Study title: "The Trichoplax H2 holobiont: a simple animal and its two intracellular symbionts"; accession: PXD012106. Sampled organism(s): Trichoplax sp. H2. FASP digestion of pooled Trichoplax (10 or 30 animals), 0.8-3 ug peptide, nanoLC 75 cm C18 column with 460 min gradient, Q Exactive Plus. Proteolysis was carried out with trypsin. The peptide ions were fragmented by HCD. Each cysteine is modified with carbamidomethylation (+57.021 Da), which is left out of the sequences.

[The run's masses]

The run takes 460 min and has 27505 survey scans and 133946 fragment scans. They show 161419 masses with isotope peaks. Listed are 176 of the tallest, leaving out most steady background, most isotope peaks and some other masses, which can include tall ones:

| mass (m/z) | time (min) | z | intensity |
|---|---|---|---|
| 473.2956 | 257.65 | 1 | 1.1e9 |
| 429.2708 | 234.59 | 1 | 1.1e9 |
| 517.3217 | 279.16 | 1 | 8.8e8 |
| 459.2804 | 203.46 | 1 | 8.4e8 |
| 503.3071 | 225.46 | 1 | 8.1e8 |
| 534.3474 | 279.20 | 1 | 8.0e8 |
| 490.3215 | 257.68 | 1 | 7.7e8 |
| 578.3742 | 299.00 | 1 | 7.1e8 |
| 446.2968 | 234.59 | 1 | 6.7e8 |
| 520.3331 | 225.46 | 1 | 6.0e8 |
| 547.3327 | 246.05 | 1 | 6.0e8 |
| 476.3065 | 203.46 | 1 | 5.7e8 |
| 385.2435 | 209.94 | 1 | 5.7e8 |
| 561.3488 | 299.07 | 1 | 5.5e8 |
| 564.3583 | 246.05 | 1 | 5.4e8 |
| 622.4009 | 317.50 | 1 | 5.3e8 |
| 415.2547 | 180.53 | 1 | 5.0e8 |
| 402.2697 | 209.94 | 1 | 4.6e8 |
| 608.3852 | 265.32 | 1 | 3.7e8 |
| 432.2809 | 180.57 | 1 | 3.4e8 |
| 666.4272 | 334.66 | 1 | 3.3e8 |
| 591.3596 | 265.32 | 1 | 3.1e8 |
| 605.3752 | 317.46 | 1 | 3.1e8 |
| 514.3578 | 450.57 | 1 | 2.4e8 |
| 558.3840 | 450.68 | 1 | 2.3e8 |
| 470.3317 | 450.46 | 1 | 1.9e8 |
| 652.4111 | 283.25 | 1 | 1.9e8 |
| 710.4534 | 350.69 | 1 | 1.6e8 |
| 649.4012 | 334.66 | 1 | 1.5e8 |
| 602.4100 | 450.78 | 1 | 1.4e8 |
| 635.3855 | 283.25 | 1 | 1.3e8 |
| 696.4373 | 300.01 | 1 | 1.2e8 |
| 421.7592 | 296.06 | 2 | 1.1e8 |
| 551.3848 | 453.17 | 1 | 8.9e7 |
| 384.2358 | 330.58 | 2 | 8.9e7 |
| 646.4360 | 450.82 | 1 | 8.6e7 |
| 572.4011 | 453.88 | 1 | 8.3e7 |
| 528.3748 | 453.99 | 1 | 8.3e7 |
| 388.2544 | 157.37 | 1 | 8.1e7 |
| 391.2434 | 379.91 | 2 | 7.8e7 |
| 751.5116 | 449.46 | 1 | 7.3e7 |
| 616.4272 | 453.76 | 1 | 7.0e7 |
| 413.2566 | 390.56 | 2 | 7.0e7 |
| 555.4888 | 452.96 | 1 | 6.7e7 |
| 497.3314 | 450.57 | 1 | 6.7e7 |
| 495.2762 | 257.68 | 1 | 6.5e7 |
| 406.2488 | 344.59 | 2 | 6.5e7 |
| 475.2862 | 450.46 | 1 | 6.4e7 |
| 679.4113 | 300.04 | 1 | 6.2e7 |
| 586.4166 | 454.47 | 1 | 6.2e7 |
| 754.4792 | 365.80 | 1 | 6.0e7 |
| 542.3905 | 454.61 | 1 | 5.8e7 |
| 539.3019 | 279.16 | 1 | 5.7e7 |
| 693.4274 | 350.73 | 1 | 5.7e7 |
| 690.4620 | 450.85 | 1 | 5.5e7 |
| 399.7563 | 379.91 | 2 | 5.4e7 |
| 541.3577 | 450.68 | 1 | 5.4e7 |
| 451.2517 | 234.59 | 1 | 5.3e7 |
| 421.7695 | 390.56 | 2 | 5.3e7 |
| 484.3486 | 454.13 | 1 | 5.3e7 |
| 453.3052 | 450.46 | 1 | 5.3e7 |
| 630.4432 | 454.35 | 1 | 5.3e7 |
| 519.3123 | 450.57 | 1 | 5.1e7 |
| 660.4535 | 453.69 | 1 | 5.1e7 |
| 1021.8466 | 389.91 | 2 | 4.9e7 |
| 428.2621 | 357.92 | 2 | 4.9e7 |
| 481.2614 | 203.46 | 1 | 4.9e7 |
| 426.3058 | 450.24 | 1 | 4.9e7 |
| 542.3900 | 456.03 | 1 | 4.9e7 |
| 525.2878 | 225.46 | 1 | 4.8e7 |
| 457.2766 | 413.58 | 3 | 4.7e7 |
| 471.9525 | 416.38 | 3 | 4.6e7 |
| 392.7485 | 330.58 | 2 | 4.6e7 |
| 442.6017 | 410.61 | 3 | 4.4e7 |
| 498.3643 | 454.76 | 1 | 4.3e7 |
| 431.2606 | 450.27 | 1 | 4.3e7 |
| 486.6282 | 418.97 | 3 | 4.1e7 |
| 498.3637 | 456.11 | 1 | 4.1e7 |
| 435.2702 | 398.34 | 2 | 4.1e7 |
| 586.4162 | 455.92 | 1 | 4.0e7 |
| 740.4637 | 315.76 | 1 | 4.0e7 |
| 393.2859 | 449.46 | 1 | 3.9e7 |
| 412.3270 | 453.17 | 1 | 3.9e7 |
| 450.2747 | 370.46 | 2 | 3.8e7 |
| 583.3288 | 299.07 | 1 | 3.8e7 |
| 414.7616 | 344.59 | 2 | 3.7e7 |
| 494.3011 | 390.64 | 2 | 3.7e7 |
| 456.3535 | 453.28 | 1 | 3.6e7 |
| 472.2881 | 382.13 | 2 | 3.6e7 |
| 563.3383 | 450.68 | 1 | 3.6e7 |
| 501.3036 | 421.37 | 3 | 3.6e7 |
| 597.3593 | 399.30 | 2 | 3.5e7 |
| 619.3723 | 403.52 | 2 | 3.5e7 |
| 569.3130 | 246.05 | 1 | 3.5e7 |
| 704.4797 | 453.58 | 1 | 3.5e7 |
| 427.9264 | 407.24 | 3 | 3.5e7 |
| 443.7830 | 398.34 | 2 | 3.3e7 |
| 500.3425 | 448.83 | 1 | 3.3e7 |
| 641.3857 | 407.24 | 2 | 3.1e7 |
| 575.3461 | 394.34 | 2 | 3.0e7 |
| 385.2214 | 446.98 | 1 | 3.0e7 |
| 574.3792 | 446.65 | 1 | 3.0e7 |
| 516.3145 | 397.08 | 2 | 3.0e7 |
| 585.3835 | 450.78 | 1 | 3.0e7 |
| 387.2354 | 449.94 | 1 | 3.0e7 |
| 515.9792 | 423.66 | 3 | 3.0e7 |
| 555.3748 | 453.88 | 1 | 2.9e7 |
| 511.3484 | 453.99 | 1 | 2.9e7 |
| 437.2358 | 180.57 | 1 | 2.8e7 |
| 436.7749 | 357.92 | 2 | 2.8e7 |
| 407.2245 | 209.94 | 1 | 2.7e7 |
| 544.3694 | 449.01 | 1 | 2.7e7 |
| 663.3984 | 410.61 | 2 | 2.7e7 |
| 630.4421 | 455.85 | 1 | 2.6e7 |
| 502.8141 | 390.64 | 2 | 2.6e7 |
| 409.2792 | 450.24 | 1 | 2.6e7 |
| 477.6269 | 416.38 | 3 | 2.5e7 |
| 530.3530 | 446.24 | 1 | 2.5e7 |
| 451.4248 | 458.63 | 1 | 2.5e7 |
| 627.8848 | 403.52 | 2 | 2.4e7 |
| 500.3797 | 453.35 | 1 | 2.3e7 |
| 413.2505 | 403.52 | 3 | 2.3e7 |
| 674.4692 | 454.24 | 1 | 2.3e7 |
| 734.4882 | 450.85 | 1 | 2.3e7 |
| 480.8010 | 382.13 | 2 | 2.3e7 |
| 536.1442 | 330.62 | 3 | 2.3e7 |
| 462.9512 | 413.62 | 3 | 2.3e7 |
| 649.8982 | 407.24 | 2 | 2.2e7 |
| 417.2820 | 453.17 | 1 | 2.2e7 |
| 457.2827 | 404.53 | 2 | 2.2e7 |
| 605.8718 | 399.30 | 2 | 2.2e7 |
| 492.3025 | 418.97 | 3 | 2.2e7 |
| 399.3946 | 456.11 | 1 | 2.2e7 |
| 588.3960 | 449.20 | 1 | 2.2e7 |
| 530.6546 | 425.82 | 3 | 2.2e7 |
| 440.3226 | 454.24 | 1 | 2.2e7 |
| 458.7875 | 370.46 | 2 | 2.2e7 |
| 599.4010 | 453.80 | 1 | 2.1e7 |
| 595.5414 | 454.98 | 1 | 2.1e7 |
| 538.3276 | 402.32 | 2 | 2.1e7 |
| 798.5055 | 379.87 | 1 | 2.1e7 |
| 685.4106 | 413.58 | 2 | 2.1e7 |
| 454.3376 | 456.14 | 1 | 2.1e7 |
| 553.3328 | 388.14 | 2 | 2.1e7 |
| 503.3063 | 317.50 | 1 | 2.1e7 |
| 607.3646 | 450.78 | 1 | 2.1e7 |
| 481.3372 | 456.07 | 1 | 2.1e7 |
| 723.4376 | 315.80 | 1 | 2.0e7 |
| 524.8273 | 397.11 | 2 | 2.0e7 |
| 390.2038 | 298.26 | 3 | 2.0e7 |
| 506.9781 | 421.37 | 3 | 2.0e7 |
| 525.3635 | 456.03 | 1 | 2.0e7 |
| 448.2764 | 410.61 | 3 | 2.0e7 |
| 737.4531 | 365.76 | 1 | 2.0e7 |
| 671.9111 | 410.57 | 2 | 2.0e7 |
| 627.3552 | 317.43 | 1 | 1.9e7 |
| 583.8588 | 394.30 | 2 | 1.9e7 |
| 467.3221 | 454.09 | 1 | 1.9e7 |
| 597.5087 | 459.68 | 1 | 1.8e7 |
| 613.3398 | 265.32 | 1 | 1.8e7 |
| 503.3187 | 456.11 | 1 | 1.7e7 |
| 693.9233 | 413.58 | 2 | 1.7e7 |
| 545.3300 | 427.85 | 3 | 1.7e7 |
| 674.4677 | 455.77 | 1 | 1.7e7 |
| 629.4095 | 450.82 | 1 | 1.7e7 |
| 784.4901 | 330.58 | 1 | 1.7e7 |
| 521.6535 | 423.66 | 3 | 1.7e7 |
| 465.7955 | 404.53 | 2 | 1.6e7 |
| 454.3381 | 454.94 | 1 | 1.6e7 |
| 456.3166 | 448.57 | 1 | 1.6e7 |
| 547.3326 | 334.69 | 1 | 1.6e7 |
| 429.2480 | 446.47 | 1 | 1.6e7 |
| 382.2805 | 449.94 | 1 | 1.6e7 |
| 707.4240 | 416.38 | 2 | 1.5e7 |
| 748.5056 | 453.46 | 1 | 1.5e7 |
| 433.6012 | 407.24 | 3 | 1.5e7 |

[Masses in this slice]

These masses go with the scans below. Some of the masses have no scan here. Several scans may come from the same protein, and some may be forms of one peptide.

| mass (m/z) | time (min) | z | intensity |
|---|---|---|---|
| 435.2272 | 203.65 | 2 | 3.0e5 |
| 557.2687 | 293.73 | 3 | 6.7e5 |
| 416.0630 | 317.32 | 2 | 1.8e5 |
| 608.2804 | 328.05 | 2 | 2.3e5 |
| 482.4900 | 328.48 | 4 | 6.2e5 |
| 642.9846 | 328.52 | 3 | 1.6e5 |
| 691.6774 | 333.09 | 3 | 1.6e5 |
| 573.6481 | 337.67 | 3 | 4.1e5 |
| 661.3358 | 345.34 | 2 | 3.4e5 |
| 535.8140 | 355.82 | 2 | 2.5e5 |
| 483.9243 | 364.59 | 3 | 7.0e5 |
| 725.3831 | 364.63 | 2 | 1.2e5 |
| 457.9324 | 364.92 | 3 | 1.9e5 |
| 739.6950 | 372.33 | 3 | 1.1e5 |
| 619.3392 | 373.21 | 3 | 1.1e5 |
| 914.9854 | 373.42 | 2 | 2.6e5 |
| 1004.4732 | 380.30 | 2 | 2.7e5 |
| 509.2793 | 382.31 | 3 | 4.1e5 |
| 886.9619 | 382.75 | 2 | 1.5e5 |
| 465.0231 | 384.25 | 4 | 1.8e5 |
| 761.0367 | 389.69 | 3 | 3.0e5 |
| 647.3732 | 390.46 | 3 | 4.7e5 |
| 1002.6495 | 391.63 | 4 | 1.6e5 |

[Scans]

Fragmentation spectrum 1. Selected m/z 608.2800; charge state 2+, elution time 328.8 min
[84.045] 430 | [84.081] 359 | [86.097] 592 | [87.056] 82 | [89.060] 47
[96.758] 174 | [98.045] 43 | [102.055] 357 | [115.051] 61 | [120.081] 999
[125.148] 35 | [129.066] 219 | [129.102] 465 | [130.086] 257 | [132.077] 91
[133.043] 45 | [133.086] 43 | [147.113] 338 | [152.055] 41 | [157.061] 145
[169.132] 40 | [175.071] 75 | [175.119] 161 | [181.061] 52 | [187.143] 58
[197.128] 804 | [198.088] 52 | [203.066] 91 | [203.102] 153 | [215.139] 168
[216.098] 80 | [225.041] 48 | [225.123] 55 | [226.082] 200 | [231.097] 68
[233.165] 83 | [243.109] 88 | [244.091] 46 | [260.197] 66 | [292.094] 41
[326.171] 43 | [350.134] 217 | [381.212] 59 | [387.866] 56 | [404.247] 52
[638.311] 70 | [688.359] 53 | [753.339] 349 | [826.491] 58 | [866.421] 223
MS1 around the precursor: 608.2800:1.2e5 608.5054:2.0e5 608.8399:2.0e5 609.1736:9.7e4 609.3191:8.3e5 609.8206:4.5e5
Sequence: SDFLDQESFK, very high
Assignments: 84.045 -> immonium E-H2O; 84.081 -> immonium K-NH3; 86.097 -> immonium L/I; 102.055 -> immonium E; 120.081 -> immonium F; 129.102 -> y(1)-H2O; 130.086 -> y(1)-NH3; 147.113 -> y(1); 175.071 -> a(2); 203.066 -> b(2); 350.134 -> b(3); 381.212 -> y(3); 638.311 -> y(5); 753.339 -> y(6); 866.421 -> y(7)

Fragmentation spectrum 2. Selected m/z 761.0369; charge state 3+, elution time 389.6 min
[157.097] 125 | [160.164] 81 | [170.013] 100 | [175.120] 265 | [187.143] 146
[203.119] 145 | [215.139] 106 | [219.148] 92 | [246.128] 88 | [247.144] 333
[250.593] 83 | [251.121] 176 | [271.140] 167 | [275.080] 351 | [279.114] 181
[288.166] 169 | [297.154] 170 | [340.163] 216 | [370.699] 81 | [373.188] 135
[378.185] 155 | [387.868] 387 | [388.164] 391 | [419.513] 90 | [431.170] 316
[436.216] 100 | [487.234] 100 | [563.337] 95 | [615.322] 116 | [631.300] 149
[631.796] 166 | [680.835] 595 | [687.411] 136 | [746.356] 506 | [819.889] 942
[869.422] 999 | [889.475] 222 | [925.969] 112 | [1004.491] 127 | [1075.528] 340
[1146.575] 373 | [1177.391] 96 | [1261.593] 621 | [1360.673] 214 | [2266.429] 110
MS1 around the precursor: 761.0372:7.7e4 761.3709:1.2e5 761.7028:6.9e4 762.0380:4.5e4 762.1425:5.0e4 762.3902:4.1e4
Sequence: GVNCIVFMVDAADSDKIEAAR, very high
Assignments: 157.097 -> b(2); 175.120 -> y(1); 219.148 -> int(VF-CO); 247.144 -> int(VF); 251.121 -> int(FM-CO); 271.140 -> b(3); 275.080 -> int(NC); 279.114 -> int(FM); 373.188 -> int(CIV); 378.185 -> int(VFM); 388.164 -> int(NCI); 431.170 -> b(4); 487.234 -> int(VNCI); 631.300 -> y(12) 2+; 631.796 -> y(12) 2+ isotope; 680.835 -> y(13) 2+; 687.411 -> y(6); 746.356 -> y(14) 2+; 819.889 -> y(15) 2+; 869.422 -> y(16) 2+; 889.475 -> y(8); 925.969 -> y(17) 2+; 1004.491 -> y(9); 1075.528 -> y(10); 1146.575 -> y(11); 1261.593 -> y(12); 1360.673 -> y(13)

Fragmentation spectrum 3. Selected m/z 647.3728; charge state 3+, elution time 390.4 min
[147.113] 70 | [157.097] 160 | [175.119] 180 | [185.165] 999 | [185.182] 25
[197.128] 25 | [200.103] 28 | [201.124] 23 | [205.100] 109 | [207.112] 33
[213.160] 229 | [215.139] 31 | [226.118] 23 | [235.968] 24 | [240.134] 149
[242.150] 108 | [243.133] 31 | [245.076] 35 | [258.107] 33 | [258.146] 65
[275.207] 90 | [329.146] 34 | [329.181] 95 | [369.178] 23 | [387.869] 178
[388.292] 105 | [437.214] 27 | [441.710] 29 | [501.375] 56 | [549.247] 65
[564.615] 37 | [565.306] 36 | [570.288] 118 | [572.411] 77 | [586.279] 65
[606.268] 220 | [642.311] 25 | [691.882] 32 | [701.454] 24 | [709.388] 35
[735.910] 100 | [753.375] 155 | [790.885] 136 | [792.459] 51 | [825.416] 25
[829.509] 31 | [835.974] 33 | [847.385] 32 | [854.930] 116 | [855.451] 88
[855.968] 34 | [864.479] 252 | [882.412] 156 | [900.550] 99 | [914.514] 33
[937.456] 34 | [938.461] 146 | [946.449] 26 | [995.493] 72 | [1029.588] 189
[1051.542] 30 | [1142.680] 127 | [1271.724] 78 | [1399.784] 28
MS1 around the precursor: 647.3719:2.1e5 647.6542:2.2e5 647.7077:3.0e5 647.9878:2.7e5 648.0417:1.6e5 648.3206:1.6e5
Sequence: LVGSLAQEIEAQEAILKK, very high
Assignments: 147.113 -> y(1); 157.097 -> int(VG); 185.165 -> a(2); 200.103 -> int(AQ); 201.124 -> int(SL); 213.160 -> b(2); 215.139 -> int(EI-CO); 240.134 -> int(GSL-H2O); 243.133 -> int(EI); 258.107 -> int(QE); 258.146 -> int(GSL); 275.207 -> y(2); 329.146 -> int(AQE); 329.181 -> int(GSLA); 388.292 -> y(3); 501.375 -> y(4); 572.411 -> y(5); 691.882 -> y(12)-NH3 2+; 701.454 -> y(6); 735.910 -> y(13) 2+; 792.459 -> y(14) 2+; 829.509 -> y(7); 835.974 -> y(15) 2+; 855.968 -> y(16)-NH3 2+; 864.479 -> y(16) 2+; 900.550 -> y(8); 1029.588 -> y(9); 1142.680 -> y(10); 1271.724 -> y(11); 1399.784 -> y(12)
Likely also present: TMKDELEVIEGMKFDR, charge 3, m/z 647.65; its peaks: 175.119 -> y(1); 437.214 -> y(3); 565.306 -> y(4); 753.375 -> y(6); 847.385 -> b(7); 882.412 -> y(7); 946.449 -> b(8); 995.493 -> y(8)

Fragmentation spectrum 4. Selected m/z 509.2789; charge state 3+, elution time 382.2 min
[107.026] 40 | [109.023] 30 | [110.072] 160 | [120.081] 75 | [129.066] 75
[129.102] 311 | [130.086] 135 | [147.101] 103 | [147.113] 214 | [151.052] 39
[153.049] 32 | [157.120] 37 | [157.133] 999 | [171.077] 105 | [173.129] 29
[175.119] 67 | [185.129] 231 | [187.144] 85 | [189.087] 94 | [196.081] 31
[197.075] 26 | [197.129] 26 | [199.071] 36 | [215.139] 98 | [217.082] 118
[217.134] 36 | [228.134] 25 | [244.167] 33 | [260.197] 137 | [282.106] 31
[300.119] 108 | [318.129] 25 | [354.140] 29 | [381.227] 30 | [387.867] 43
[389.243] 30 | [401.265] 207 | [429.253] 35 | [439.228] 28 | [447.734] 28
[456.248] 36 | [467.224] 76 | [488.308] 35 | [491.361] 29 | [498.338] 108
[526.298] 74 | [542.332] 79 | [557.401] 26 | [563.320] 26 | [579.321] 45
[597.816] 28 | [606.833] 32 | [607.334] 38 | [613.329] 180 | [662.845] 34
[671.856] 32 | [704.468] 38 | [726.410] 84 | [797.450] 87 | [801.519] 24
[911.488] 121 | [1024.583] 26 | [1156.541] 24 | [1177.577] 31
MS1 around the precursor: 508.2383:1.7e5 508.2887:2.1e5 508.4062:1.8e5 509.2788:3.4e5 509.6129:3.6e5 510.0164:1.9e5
Sequence: ALESTINAISHELK, very high
Assignments: 110.072 -> immonium H; 129.102 -> y(1)-H2O; 130.086 -> y(1)-NH3; 147.113 -> y(1); 157.133 -> a(2); 171.077 -> int(ST-H2O); 185.129 -> b(2); 187.144 -> int(TI-CO); 189.087 -> int(ST); 197.129 -> int(TI-H2O); 199.071 -> int(ES-H2O); 215.139 -> int(TI); 217.082 -> int(ES); 228.134 -> int(IN); 260.197 -> y(2); 300.119 -> int(EST-H2O); 318.129 -> int(EST); 354.140 -> int(SHE); 389.243 -> y(3); 447.734 -> y(8)-NH3 2+; 456.248 -> y(8) 2+; 467.224 -> int(ISHE); 526.298 -> y(4); 563.320 -> y(10) 2+; 597.816 -> y(11)-H2O 2+; 606.833 -> y(11) 2+; 607.334 -> y(11) 2+ isotope; 613.329 -> y(5); 662.845 -> y(12)-NH3 2+; 726.410 -> y(6); 797.450 -> y(7); 911.488 -> y(8); 1024.583 -> y(9)

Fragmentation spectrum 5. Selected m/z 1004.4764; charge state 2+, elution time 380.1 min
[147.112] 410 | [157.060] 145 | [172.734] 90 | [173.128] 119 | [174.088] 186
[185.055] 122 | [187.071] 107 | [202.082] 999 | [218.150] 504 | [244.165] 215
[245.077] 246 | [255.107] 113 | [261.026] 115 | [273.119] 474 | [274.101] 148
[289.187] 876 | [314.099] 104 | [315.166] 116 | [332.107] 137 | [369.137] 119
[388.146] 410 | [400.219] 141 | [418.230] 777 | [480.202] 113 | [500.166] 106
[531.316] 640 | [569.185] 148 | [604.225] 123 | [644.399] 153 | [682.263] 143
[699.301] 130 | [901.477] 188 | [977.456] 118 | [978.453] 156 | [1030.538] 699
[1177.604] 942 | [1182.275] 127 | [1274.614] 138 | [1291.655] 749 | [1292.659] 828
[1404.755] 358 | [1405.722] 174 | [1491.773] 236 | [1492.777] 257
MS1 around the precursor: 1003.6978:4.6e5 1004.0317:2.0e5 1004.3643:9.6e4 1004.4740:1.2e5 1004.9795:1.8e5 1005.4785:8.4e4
Sequence: NSADESLNFEEQIIEAAK, very high
Assignments: 147.112 -> y(1); 174.088 -> a(2); 185.055 -> b(2)-NH3; 187.071 -> int(AD); 202.082 -> b(2); 218.150 -> y(2); 245.077 -> int(DE); 255.107 -> b(3)-H2O; 273.119 -> b(3); 289.187 -> y(3); 314.099 -> int(DES-H2O); 315.166 -> int(SLN); 332.107 -> int(DES); 388.146 -> b(4); 400.219 -> y(4)-H2O; 418.230 -> y(4); 500.166 -> b(5)-NH3; 531.316 -> y(5); 604.225 -> b(6); 644.399 -> y(6); 699.301 -> b(7)-H2O; 1030.538 -> y(9); 1177.604 -> y(10); 1274.614 -> y(11)-NH3; 1291.655 -> y(11); 1292.659 -> y(11) isotope; 1404.755 -> y(12); 1491.773 -> y(13); 1492.777 -> y(13) isotope

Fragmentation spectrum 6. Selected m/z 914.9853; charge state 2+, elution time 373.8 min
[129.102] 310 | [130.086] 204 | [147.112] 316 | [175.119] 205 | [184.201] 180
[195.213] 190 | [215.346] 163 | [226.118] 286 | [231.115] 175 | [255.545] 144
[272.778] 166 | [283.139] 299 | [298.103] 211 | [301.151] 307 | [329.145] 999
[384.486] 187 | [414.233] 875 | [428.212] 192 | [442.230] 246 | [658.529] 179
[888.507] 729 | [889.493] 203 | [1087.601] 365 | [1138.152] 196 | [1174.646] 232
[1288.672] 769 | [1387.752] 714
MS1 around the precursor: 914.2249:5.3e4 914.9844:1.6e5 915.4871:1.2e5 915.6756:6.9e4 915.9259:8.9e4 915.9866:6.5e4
Sequence: IGDGVVNSAQGTLDLLEK, high
Assignments: 129.102 -> y(1)-H2O; 130.086 -> y(1)-NH3; 147.112 -> y(1); 283.139 -> int(VNS-H2O); 301.151 -> int(VNS); 329.145 -> int(GDGV); 414.233 -> a(5); 442.230 -> b(5); 888.507 -> y(8); 1087.601 -> y(10); 1174.646 -> y(11); 1288.672 -> y(12); 1387.752 -> y(13)

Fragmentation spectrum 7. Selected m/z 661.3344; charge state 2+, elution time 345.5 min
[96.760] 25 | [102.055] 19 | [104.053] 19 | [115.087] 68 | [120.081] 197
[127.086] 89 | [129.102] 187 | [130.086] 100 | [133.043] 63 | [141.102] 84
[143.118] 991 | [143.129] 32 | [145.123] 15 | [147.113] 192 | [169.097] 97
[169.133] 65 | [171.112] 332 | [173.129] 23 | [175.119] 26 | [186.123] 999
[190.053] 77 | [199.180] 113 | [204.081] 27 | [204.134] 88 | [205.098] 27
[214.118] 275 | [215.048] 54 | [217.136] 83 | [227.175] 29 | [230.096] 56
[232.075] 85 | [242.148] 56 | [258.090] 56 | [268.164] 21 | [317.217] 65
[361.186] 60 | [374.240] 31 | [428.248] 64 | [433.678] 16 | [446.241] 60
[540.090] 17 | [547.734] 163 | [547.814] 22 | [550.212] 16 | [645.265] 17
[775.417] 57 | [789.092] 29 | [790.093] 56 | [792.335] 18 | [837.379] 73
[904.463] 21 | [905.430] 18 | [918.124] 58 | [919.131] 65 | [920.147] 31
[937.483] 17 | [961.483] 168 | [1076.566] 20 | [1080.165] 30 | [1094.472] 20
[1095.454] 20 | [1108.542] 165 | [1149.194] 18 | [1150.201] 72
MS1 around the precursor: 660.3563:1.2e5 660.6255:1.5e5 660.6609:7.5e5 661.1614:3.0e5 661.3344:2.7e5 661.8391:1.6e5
Sequence: NVFGETDEIIGK, very high
Assignments: 102.055 -> immonium E; 120.081 -> immonium F; 129.102 -> y(1)-H2O; 130.086 -> y(1)-NH3; 147.113 -> y(1); 186.123 -> a(2); 204.134 -> y(2); 214.118 -> b(2); 317.217 -> y(3); 361.186 -> b(3); 775.417 -> y(7); 904.463 -> y(8); 961.483 -> y(9); 1108.542 -> y(10)

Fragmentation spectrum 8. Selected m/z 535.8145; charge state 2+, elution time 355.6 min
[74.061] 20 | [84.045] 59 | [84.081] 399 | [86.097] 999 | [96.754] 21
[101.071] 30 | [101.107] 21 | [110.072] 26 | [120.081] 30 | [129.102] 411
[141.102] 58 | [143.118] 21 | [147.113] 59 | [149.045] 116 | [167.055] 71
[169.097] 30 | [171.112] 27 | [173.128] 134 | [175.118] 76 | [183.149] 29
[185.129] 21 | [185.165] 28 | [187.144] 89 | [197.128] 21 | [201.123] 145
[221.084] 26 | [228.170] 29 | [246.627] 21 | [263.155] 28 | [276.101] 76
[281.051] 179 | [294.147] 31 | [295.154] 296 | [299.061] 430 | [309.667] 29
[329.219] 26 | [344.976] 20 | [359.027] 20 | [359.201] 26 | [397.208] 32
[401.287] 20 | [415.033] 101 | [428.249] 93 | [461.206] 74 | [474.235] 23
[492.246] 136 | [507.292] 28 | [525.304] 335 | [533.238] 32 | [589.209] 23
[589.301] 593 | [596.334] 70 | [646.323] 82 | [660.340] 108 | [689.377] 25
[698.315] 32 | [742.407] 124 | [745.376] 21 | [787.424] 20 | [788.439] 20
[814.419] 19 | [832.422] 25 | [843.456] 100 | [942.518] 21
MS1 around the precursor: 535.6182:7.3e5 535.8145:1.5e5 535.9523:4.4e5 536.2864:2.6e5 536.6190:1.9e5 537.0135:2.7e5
Sequence: KVTPEDLIR, very high
Assignments: 74.061 -> immonium T; 84.045 -> immonium E-H2O; 84.081 -> immonium K-NH3; 86.097 -> immonium L/I; 101.107 -> a(1); 175.118 -> y(1); 228.170 -> b(2); 329.219 -> b(3); 401.287 -> y(3); 742.407 -> y(6); 843.456 -> y(7); 942.518 -> y(8)
Likely also present: M(ox)QKEIVSLAPPTM(ox)K, charge 3, m/z 535.62; its peaks: 147.113 -> y(1); 276.101 -> b(2); 294.147 -> y(2); 492.246 -> y(4); 533.238 -> b(4); 589.301 -> y(5); 646.323 -> b(5); 660.340 -> y(6); 832.422 -> b(7)

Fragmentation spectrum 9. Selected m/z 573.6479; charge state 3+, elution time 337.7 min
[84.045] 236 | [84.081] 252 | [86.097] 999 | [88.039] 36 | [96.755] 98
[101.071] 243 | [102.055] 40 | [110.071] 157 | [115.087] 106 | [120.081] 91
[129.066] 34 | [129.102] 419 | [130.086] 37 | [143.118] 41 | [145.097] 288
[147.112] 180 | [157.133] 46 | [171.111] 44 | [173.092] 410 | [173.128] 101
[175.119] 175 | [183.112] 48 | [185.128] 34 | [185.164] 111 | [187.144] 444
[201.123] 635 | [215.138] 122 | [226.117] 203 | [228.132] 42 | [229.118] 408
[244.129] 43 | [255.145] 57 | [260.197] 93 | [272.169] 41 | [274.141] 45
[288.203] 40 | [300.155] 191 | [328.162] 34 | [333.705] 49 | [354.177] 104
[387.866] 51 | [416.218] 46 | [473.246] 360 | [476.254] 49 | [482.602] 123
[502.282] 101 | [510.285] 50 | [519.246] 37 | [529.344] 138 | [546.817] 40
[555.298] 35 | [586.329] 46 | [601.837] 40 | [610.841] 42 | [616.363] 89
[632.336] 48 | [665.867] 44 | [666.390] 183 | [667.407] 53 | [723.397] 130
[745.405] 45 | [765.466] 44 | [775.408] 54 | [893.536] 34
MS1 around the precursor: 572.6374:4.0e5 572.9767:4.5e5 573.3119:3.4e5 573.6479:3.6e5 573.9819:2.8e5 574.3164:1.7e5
Sequence: TATPQQAQQVHLQLR, very high
Assignments: 84.045 -> immonium Q-NH3; 86.097 -> immonium L/I; 101.071 -> immonium Q; 110.071 -> immonium H; 145.097 -> a(2); 173.092 -> b(2); 175.119 -> y(1); 274.141 -> b(3); 288.203 -> y(2); 328.162 -> int(QQA); 333.705 -> y(5) 2+; 354.177 -> int(PQQ); 482.602 -> y(12) 3+; 529.344 -> y(4); 546.817 -> y(9) 2+; 610.841 -> y(10) 2+; 723.397 -> y(12) 2+; 765.466 -> y(6); 893.536 -> y(7)

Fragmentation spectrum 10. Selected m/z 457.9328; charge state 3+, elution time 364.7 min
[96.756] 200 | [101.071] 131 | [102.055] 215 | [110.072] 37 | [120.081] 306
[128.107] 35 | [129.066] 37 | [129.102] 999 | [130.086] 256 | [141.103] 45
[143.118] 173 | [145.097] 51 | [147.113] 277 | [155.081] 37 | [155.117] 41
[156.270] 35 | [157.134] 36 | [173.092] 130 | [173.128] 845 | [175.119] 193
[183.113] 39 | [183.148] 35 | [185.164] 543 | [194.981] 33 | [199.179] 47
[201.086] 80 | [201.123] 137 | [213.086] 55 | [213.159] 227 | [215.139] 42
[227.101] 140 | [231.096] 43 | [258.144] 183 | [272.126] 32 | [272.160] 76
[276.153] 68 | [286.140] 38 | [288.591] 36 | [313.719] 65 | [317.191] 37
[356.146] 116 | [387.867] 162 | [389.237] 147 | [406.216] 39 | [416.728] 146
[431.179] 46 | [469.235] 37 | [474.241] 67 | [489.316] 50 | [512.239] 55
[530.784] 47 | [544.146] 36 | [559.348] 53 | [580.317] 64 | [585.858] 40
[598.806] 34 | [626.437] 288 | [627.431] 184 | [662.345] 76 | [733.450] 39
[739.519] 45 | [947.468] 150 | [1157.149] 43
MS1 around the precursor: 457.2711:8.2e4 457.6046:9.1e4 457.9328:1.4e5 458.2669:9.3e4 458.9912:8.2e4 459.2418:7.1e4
Sequence: VLVLDGIEKTER, very high
Assignments: 102.055 -> immonium E; 175.119 -> y(1); 185.164 -> a(2); 213.159 -> b(2); 416.728 -> y(7) 2+; 474.241 -> y(8) 2+; 530.784 -> y(9) 2+; 580.317 -> y(10) 2+; 662.345 -> y(5); 947.468 -> y(8)

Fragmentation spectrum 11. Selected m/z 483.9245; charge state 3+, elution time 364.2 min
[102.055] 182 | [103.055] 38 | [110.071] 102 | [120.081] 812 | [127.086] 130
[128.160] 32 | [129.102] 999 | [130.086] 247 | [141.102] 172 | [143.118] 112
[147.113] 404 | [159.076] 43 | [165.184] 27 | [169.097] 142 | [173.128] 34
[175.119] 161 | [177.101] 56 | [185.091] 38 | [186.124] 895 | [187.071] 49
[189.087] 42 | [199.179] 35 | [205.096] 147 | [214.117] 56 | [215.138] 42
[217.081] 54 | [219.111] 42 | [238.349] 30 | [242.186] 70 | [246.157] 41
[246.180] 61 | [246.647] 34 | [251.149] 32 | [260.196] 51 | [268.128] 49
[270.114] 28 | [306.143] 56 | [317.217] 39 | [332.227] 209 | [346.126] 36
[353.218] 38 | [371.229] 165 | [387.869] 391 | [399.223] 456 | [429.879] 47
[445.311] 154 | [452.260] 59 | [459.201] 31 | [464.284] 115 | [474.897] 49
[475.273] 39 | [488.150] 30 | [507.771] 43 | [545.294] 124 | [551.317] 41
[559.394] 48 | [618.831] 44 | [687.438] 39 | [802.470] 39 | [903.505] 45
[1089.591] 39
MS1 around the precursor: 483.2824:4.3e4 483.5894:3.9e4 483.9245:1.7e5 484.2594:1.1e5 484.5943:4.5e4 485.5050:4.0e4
Relative to scan 7, this peptide measures about 128.10 Da heavier. Recurring here: that scan's b(2) and y(1). Moved by the same mass: scan 7's y(2) to 332.227 (y(3) here), y(3) to 445.311 (y(4) here), y(7) to 903.505 (y(8) here), y(9) to 1089.591 (y(10) here).
Sequence: NVFGETDEIIGKK, very high
Assignments: 102.055 -> immonium E; 120.081 -> immonium F; 129.102 -> y(1)-H2O; 130.086 -> y(1)-NH3; 147.113 -> y(1); 159.076 -> int(GE-CO); 177.101 -> int(FG-CO); 186.124 -> a(2); 187.071 -> int(GE); 189.087 -> int(TD-CO); 205.096 -> int(FG); 214.117 -> b(2); 217.081 -> int(TD); 332.227 -> y(3); 346.126 -> int(ETD); 445.311 -> y(4); 452.260 -> y(8) 2+; 507.771 -> y(9)-H2O 2+; 545.294 -> y(10) 2+; 618.831 -> y(11) 2+; 687.438 -> y(6); 802.470 -> y(7); 903.505 -> y(8); 1089.591 -> y(10)

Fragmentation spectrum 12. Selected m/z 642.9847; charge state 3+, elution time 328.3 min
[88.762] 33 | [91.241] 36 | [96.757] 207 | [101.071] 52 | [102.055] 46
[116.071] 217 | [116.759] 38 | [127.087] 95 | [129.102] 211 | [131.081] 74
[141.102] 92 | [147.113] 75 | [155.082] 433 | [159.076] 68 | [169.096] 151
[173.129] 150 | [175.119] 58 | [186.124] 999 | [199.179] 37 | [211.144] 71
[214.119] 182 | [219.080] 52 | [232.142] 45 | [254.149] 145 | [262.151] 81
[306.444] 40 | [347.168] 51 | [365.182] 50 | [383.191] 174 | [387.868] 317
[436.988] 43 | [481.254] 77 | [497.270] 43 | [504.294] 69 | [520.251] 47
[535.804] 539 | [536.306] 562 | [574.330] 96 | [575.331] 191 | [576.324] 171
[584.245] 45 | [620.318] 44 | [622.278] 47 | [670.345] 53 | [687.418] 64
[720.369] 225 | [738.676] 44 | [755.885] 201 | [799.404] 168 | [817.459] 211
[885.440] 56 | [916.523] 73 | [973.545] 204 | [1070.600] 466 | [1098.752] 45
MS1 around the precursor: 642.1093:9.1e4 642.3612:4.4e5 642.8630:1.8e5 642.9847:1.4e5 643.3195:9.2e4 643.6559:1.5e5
Sequence: ASGNSATVISHNPDSGRTR, high
Assignments: 131.081 -> a(2); 159.076 -> b(2); 175.119 -> y(1); 520.251 -> y(9) 2+; 576.324 -> y(5); 620.318 -> y(11) 2+; 720.369 -> y(13) 2+; 755.885 -> y(14) 2+; 799.404 -> y(15) 2+

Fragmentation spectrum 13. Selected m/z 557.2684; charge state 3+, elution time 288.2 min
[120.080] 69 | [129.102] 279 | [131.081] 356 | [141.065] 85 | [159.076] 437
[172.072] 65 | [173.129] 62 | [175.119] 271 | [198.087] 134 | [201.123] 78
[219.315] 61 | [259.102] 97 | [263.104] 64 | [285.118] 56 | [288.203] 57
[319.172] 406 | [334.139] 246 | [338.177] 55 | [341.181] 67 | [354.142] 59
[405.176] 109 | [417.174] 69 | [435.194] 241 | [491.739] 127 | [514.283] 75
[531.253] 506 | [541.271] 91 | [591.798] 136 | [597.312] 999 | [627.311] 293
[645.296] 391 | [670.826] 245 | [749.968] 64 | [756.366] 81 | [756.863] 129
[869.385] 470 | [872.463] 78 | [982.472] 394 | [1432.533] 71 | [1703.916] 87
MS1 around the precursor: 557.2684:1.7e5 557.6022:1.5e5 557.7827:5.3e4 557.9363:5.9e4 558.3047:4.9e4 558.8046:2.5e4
Relative to scan 12, this peptide measures about 257.15 Da lighter. Recurring here: that scan's b(2) and y(1). Moved by the same mass, divided by the ion's charge: that scan's y(5) to 319.172 (y(3) here), y(11) 2+ to 491.739 (y(9) 2+ here), y(13) 2+ to 591.798 (y(11) 2+ here), y(14) 2+ to 627.311 (y(12) 2+ here), y(15) 2+ to 670.826 (y(13) 2+ here).
Sequence: ASGNSATVISHNPDSGR, very high
Assignments: 131.081 -> a(2); 141.065 -> b(2)-H2O; 159.076 -> b(2); 172.072 -> int(GN); 173.129 -> int(TV-CO); 175.119 -> y(1); 198.087 -> b(3)-H2O; 201.123 -> int(TV); 259.102 -> int(SGN); 319.172 -> y(3); 417.174 -> b(5); 435.194 -> y(8) 2+; 491.739 -> y(9) 2+; 531.253 -> y(5); 541.271 -> y(10) 2+; 591.798 -> y(11) 2+; 627.311 -> y(12) 2+; 645.296 -> y(6); 670.826 -> y(13) 2+; 756.366 -> y(15) 2+; 756.863 -> y(15) 2+ isotope; 869.385 -> y(8); 982.472 -> y(9)

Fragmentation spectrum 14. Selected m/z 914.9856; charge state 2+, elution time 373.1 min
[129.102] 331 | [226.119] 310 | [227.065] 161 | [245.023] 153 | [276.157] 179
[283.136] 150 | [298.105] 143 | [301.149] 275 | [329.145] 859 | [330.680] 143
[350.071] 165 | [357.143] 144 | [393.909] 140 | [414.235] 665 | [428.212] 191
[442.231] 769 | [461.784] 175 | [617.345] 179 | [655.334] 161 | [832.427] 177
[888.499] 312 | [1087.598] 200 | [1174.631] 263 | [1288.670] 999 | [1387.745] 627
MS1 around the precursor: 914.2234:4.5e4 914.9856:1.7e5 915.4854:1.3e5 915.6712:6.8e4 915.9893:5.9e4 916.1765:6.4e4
Same precursor as scan 6. Recurring here: that scan's b(5), y(8), y(10), y(11), y(12) and y(13).
Sequence: IGDGVVNSAQGTLDLLEK, high
Assignments: 129.102 -> y(1)-H2O; 276.157 -> y(2); 301.149 -> int(VNS); 329.145 -> int(GDGV); 414.235 -> a(5); 442.231 -> b(5); 617.345 -> y(5); 655.334 -> b(7); 888.499 -> y(8); 1087.598 -> y(10); 1174.631 -> y(11); 1288.670 -> y(12); 1387.745 -> y(13)

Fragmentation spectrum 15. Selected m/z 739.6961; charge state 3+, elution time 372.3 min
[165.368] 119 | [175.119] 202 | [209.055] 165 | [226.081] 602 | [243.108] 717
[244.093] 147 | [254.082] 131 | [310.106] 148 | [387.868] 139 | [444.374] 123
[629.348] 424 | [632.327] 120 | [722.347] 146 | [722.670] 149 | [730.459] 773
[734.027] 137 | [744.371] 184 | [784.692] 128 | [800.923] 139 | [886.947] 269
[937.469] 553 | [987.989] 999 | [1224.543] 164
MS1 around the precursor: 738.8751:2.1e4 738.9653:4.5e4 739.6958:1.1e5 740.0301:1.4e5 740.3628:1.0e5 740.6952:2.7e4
Sequence: NQTTGDLDDNRLIEGLTGER, high
Assignments: 175.119 -> y(1); 226.081 -> b(2)-NH3; 243.108 -> b(2); 629.348 -> y(11) 2+; 632.327 -> y(6); 734.027 -> p-NH3 3+; 744.371 -> y(13) 2+; 800.923 -> y(14) 2+; 886.947 -> y(16) 2+; 937.469 -> y(17) 2+; 987.989 -> y(18) 2+

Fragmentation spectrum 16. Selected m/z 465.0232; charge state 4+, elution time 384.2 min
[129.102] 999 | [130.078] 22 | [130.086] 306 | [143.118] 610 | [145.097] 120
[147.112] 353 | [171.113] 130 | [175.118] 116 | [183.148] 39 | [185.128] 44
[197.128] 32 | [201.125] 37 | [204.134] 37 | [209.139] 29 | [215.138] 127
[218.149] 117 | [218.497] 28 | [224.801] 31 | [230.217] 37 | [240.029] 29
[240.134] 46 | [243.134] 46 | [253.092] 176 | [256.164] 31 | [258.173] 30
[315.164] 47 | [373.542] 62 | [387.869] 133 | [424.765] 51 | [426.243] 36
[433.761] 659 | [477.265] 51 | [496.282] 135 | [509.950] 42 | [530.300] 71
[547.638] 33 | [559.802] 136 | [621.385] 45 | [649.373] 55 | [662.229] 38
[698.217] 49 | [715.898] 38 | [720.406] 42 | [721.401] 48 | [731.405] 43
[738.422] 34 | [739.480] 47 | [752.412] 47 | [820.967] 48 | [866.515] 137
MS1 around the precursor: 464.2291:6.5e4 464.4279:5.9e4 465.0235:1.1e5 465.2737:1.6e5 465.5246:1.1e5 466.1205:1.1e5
Sequence: GIVKEIVHDPGRGAPLAK, high
Assignments: 129.102 -> y(1)-H2O; 130.086 -> y(1)-NH3; 143.118 -> a(2); 147.112 -> y(1); 171.113 -> b(2); 185.128 -> int(LA); 201.125 -> y(2)-NH3; 215.138 -> int(EI-CO); 218.149 -> y(2); 243.134 -> int(EI); 253.092 -> int(HD); 373.542 -> y(11) 3+; 433.761 -> y(9) 2+; 477.265 -> b(14) 3+; 496.282 -> b(9) 2+; 559.802 -> y(11) 2+; 721.401 -> y(14)-H2O 2+; 739.480 -> b(7); 866.515 -> y(9)

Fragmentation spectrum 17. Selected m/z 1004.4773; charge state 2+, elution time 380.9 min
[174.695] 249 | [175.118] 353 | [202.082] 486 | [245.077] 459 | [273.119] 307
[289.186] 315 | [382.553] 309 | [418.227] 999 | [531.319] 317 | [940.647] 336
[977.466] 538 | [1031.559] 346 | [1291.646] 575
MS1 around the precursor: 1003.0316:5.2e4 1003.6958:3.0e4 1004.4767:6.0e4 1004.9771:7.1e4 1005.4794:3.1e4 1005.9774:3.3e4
Same precursor as scan 5. The peaks in common include scan 5's b(2), b(3), y(3), y(4), y(5) and y(11).
Sequence: NSADESLNFEEQIIEAAK, high
Assignments: 202.082 -> b(2); 245.077 -> int(DE); 273.119 -> b(3); 289.186 -> y(3); 418.227 -> y(4); 531.319 -> y(5); 1291.646 -> y(11)

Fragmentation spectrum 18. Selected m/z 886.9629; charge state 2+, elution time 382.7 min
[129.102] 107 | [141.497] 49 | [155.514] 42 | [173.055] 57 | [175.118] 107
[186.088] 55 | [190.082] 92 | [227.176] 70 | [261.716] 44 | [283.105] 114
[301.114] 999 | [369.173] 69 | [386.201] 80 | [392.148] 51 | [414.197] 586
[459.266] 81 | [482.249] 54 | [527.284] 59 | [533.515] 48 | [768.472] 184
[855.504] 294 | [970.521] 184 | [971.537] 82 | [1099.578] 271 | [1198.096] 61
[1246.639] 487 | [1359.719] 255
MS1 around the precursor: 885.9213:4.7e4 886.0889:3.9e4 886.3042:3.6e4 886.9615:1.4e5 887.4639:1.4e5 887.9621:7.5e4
Sequence: DGQIIFEDSPLVNAVR, very high
Assignments: 173.055 -> b(2); 175.118 -> y(1); 186.088 -> int(GQ); 227.176 -> int(II); 283.105 -> b(3)-H2O; 301.114 -> b(3); 386.201 -> a(4); 414.197 -> b(4); 459.266 -> y(4); 527.284 -> b(5); 768.472 -> y(7); 855.504 -> y(8); 970.521 -> y(9); 1099.578 -> y(10); 1246.639 -> y(11); 1359.719 -> y(12)

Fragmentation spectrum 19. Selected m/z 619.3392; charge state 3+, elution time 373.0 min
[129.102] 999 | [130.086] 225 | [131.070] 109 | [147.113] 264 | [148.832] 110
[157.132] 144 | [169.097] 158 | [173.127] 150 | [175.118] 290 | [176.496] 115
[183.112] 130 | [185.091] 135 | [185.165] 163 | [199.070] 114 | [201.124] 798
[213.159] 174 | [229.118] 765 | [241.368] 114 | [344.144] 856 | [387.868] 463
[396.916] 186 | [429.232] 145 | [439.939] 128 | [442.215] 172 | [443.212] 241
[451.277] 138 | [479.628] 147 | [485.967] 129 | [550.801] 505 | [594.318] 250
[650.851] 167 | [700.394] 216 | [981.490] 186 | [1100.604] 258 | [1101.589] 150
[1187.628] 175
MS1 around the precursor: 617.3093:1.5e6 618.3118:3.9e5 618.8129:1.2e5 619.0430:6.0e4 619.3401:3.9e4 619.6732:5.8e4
Sequence: IDDIVISPDTKIELER, high
Assignments: 175.118 -> y(1); 185.091 -> int(SP); 185.165 -> int(IV-CO); 201.124 -> a(2); 213.159 -> int(IV); 229.118 -> b(2); 344.144 -> b(3); 443.212 -> int(DDIV); 550.801 -> y(9) 2+; 594.318 -> y(10) 2+; 700.394 -> y(12) 2+; 1100.604 -> y(9); 1187.628 -> y(10)

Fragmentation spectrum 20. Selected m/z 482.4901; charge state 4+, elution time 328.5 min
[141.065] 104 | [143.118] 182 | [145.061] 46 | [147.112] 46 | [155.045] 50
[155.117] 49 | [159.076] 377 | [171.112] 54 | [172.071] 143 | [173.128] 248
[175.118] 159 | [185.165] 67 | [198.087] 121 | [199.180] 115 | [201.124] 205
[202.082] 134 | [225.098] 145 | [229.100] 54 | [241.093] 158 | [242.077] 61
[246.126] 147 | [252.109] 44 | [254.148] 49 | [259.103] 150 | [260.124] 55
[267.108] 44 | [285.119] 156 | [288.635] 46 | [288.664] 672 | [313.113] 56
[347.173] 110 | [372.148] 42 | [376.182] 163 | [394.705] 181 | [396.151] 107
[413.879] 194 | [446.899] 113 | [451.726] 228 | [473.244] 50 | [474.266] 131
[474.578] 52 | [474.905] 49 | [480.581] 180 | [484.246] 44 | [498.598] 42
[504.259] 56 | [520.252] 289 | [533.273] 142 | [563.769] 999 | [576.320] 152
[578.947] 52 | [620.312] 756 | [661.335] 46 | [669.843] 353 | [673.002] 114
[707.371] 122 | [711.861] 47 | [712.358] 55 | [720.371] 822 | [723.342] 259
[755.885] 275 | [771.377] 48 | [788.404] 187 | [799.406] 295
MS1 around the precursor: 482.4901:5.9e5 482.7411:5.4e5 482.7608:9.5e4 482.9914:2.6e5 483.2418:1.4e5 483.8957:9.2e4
The same neutral mass as scan 12, in a different charge state and at about the same time. The peaks in common include scan 12's b(2), y(1), y(5), y(9) 2+, y(11) 2+, y(13) 2+, y(14) 2+ and y(15) 2+.
Sequence: ASGNSATVISHNPDSGRTR, very high
Assignments: 141.065 -> b(2)-H2O; 145.061 -> int(SG); 159.076 -> b(2); 172.071 -> int(GN); 173.128 -> int(TV-CO); 175.118 -> y(1); 198.087 -> b(3)-H2O; 201.124 -> int(TV); 202.082 -> int(NS); 225.098 -> int(SH); 241.093 -> int(SGN-H2O); 252.109 -> int(HN); 259.103 -> int(SGN); 260.124 -> int(SAT); 288.664 -> y(5) 2+; 313.113 -> b(4)-NH3; 347.173 -> y(9) 3+; 376.182 -> y(10) 3+; 394.705 -> y(7) 2+; 413.879 -> y(11) 3+; 446.899 -> y(12) 3+; 451.726 -> y(8) 2+; 480.581 -> y(13) 3+; 504.259 -> y(14) 3+; 520.252 -> y(9) 2+; 533.273 -> y(15) 3+; 563.769 -> y(10) 2+; 576.320 -> y(5); 620.312 -> y(11) 2+; 661.335 -> y(12)-NH3 2+; 669.843 -> y(12) 2+; 711.861 -> y(13)-NH3 2+; 712.358 -> y(13)-NH3 2+ isotope; 720.371 -> y(13) 2+; 755.885 -> y(14) 2+; 771.377 -> y(7)-NH3; 788.404 -> y(7); 799.406 -> y(15) 2+

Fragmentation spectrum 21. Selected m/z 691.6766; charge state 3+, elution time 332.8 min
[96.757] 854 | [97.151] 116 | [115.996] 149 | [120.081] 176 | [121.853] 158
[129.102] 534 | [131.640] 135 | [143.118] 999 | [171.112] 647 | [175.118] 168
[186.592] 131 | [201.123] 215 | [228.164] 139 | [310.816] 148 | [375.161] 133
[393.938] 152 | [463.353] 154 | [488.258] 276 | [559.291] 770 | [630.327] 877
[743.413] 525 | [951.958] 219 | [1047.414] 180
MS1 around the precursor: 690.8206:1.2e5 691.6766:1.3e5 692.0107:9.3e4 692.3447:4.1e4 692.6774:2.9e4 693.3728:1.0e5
Sequence: AVACGNSGKQEDILAAANAGR, high
Assignments: 143.118 -> a(2); 171.112 -> b(2); 175.118 -> y(1); 488.258 -> y(5); 559.291 -> y(6); 630.327 -> y(7); 743.413 -> y(8); 951.958 -> y(19) 2+

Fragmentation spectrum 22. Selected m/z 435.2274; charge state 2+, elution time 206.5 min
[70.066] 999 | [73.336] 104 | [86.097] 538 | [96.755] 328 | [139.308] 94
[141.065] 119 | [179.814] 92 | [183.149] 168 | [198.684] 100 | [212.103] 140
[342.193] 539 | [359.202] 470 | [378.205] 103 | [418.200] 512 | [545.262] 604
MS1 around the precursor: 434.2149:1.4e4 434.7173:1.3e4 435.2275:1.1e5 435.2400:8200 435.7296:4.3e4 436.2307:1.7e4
Sequence: NPIGEPSR, very high
Assignments: 70.066 -> immonium P; 86.097 -> immonium L/I; 212.103 -> b(2); 359.202 -> y(3); 378.205 -> y(7) 2+; 545.262 -> y(5)

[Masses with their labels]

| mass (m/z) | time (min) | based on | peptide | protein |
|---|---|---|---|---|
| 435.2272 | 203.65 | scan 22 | NPIGEPSR | enoyl-CoA hydratase (B3S2M5) |
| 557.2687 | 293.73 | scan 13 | ASGNSATVISHNPDSGR | Large ribosomal subunit protein uL2 (B3RM23) |
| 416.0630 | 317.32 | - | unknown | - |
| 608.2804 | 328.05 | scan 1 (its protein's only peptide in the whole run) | SDFLDQESFK | Phosphatidylethanolamine N-methyltransferase (B3RI13) (rests on one peptide) |
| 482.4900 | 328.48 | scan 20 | ASGNSATVISHNPDSGRTR | Large ribosomal subunit protein uL2 (B3RM23) |
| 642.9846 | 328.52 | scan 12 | ASGNSATVISHNPDSGRTR | Large ribosomal subunit protein uL2 (B3RM23) |
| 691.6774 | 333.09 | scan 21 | AVACGNSGKQEDILAAANAGR | FERM domain-containing protein (B3RHY4) |
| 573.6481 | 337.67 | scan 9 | TATPQQAQQVHLQLR | Triosephosphate isomerase (B3SCI7) |
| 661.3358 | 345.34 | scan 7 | NVFGETDEIIGK | Triosephosphate isomerase (B3SCI7) |
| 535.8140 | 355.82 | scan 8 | KVTPEDLIR | FERM domain-containing protein (B3RHY4) |
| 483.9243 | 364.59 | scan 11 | NVFGETDEIIGKK | Triosephosphate isomerase (B3SCI7) |
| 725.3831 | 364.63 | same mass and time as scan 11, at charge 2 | NVFGETDEIIGKK | Triosephosphate isomerase (B3SCI7) |
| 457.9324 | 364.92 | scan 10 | VLVLDGIEKTER | von Willebrand factor A domain-containing protein 8 (B3RLQ7) |
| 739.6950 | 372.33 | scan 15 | NQTTGDLDDNRLIEGLTGER | von Willebrand factor A domain-containing protein 8 (B3RLQ7) |
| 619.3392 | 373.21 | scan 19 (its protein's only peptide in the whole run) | IDDIVISPDTKIELER | protein-serine/threonine phosphatase (B3S1B5) (rests on one peptide) |
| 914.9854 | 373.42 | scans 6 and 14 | IGDGVVNSAQGTLDLLEK | enoyl-CoA hydratase (B3S2M5) |
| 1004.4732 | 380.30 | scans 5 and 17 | NSADESLNFEEQIIEAAK | FERM domain-containing protein (B3RHY4) |
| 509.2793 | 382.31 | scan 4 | ALESTINAISHELK | FERM domain-containing protein (B3RHY4) |
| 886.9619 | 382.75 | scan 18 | DGQIIFEDSPLVNAVR | von Willebrand factor A domain-containing protein 8 (B3RLQ7) |
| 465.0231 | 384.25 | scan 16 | GIVKEIVHDPGRGAPLAK | Large ribosomal subunit protein uL2 (B3RM23) |
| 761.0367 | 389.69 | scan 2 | GVNCIVFMVDAADSDKIEAAR | Uncharacterized protein (B3RIA8) |
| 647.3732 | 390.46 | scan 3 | LVGSLAQEIEAQEAILKK | FERM domain-containing protein (B3RHY4) |
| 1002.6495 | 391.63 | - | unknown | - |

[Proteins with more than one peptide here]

- Scans 3, 4, 5, 8, 17 and 21: 5 peptides of FERM domain-containing protein (TRIADDRAFT_19795, B3RHY4, Trichoplax adhaerens). These scans cover residues 2038-2051, 2063-2071, 2083-2103, 2225-2242 and 2401-2418 of its 2468 residues.
- Scans 6, 14 and 22: 2 peptides of enoyl-CoA hydratase (TRIADDRAFT_58079, B3S2M5, Trichoplax adhaerens). These scans cover residues 194-211 and 324-331 of its 737 residues.
- Scans 7, 9 and 11: 3 peptides of Triosephosphate isomerase (TRIADDRAFT_38509, B3SCI7, Trichoplax adhaerens). These scans cover residues 100-112 and 175-189 of its 248 residues.
- Scans 10, 15 and 18: 3 peptides of von Willebrand factor A domain-containing protein 8 (TRIADDRAFT_52086, B3RLQ7, Trichoplax adhaerens). These scans cover residues 151-162, 801-816 and 1595-1614 of its 1828 residues.
- Scans 12, 13, 16 and 20: 3 peptides of Large ribosomal subunit protein uL2 (TRIADDRAFT_36990, B3RM23, Trichoplax adhaerens). These scans cover residues 43-60 and 129-147 of its 256 residues.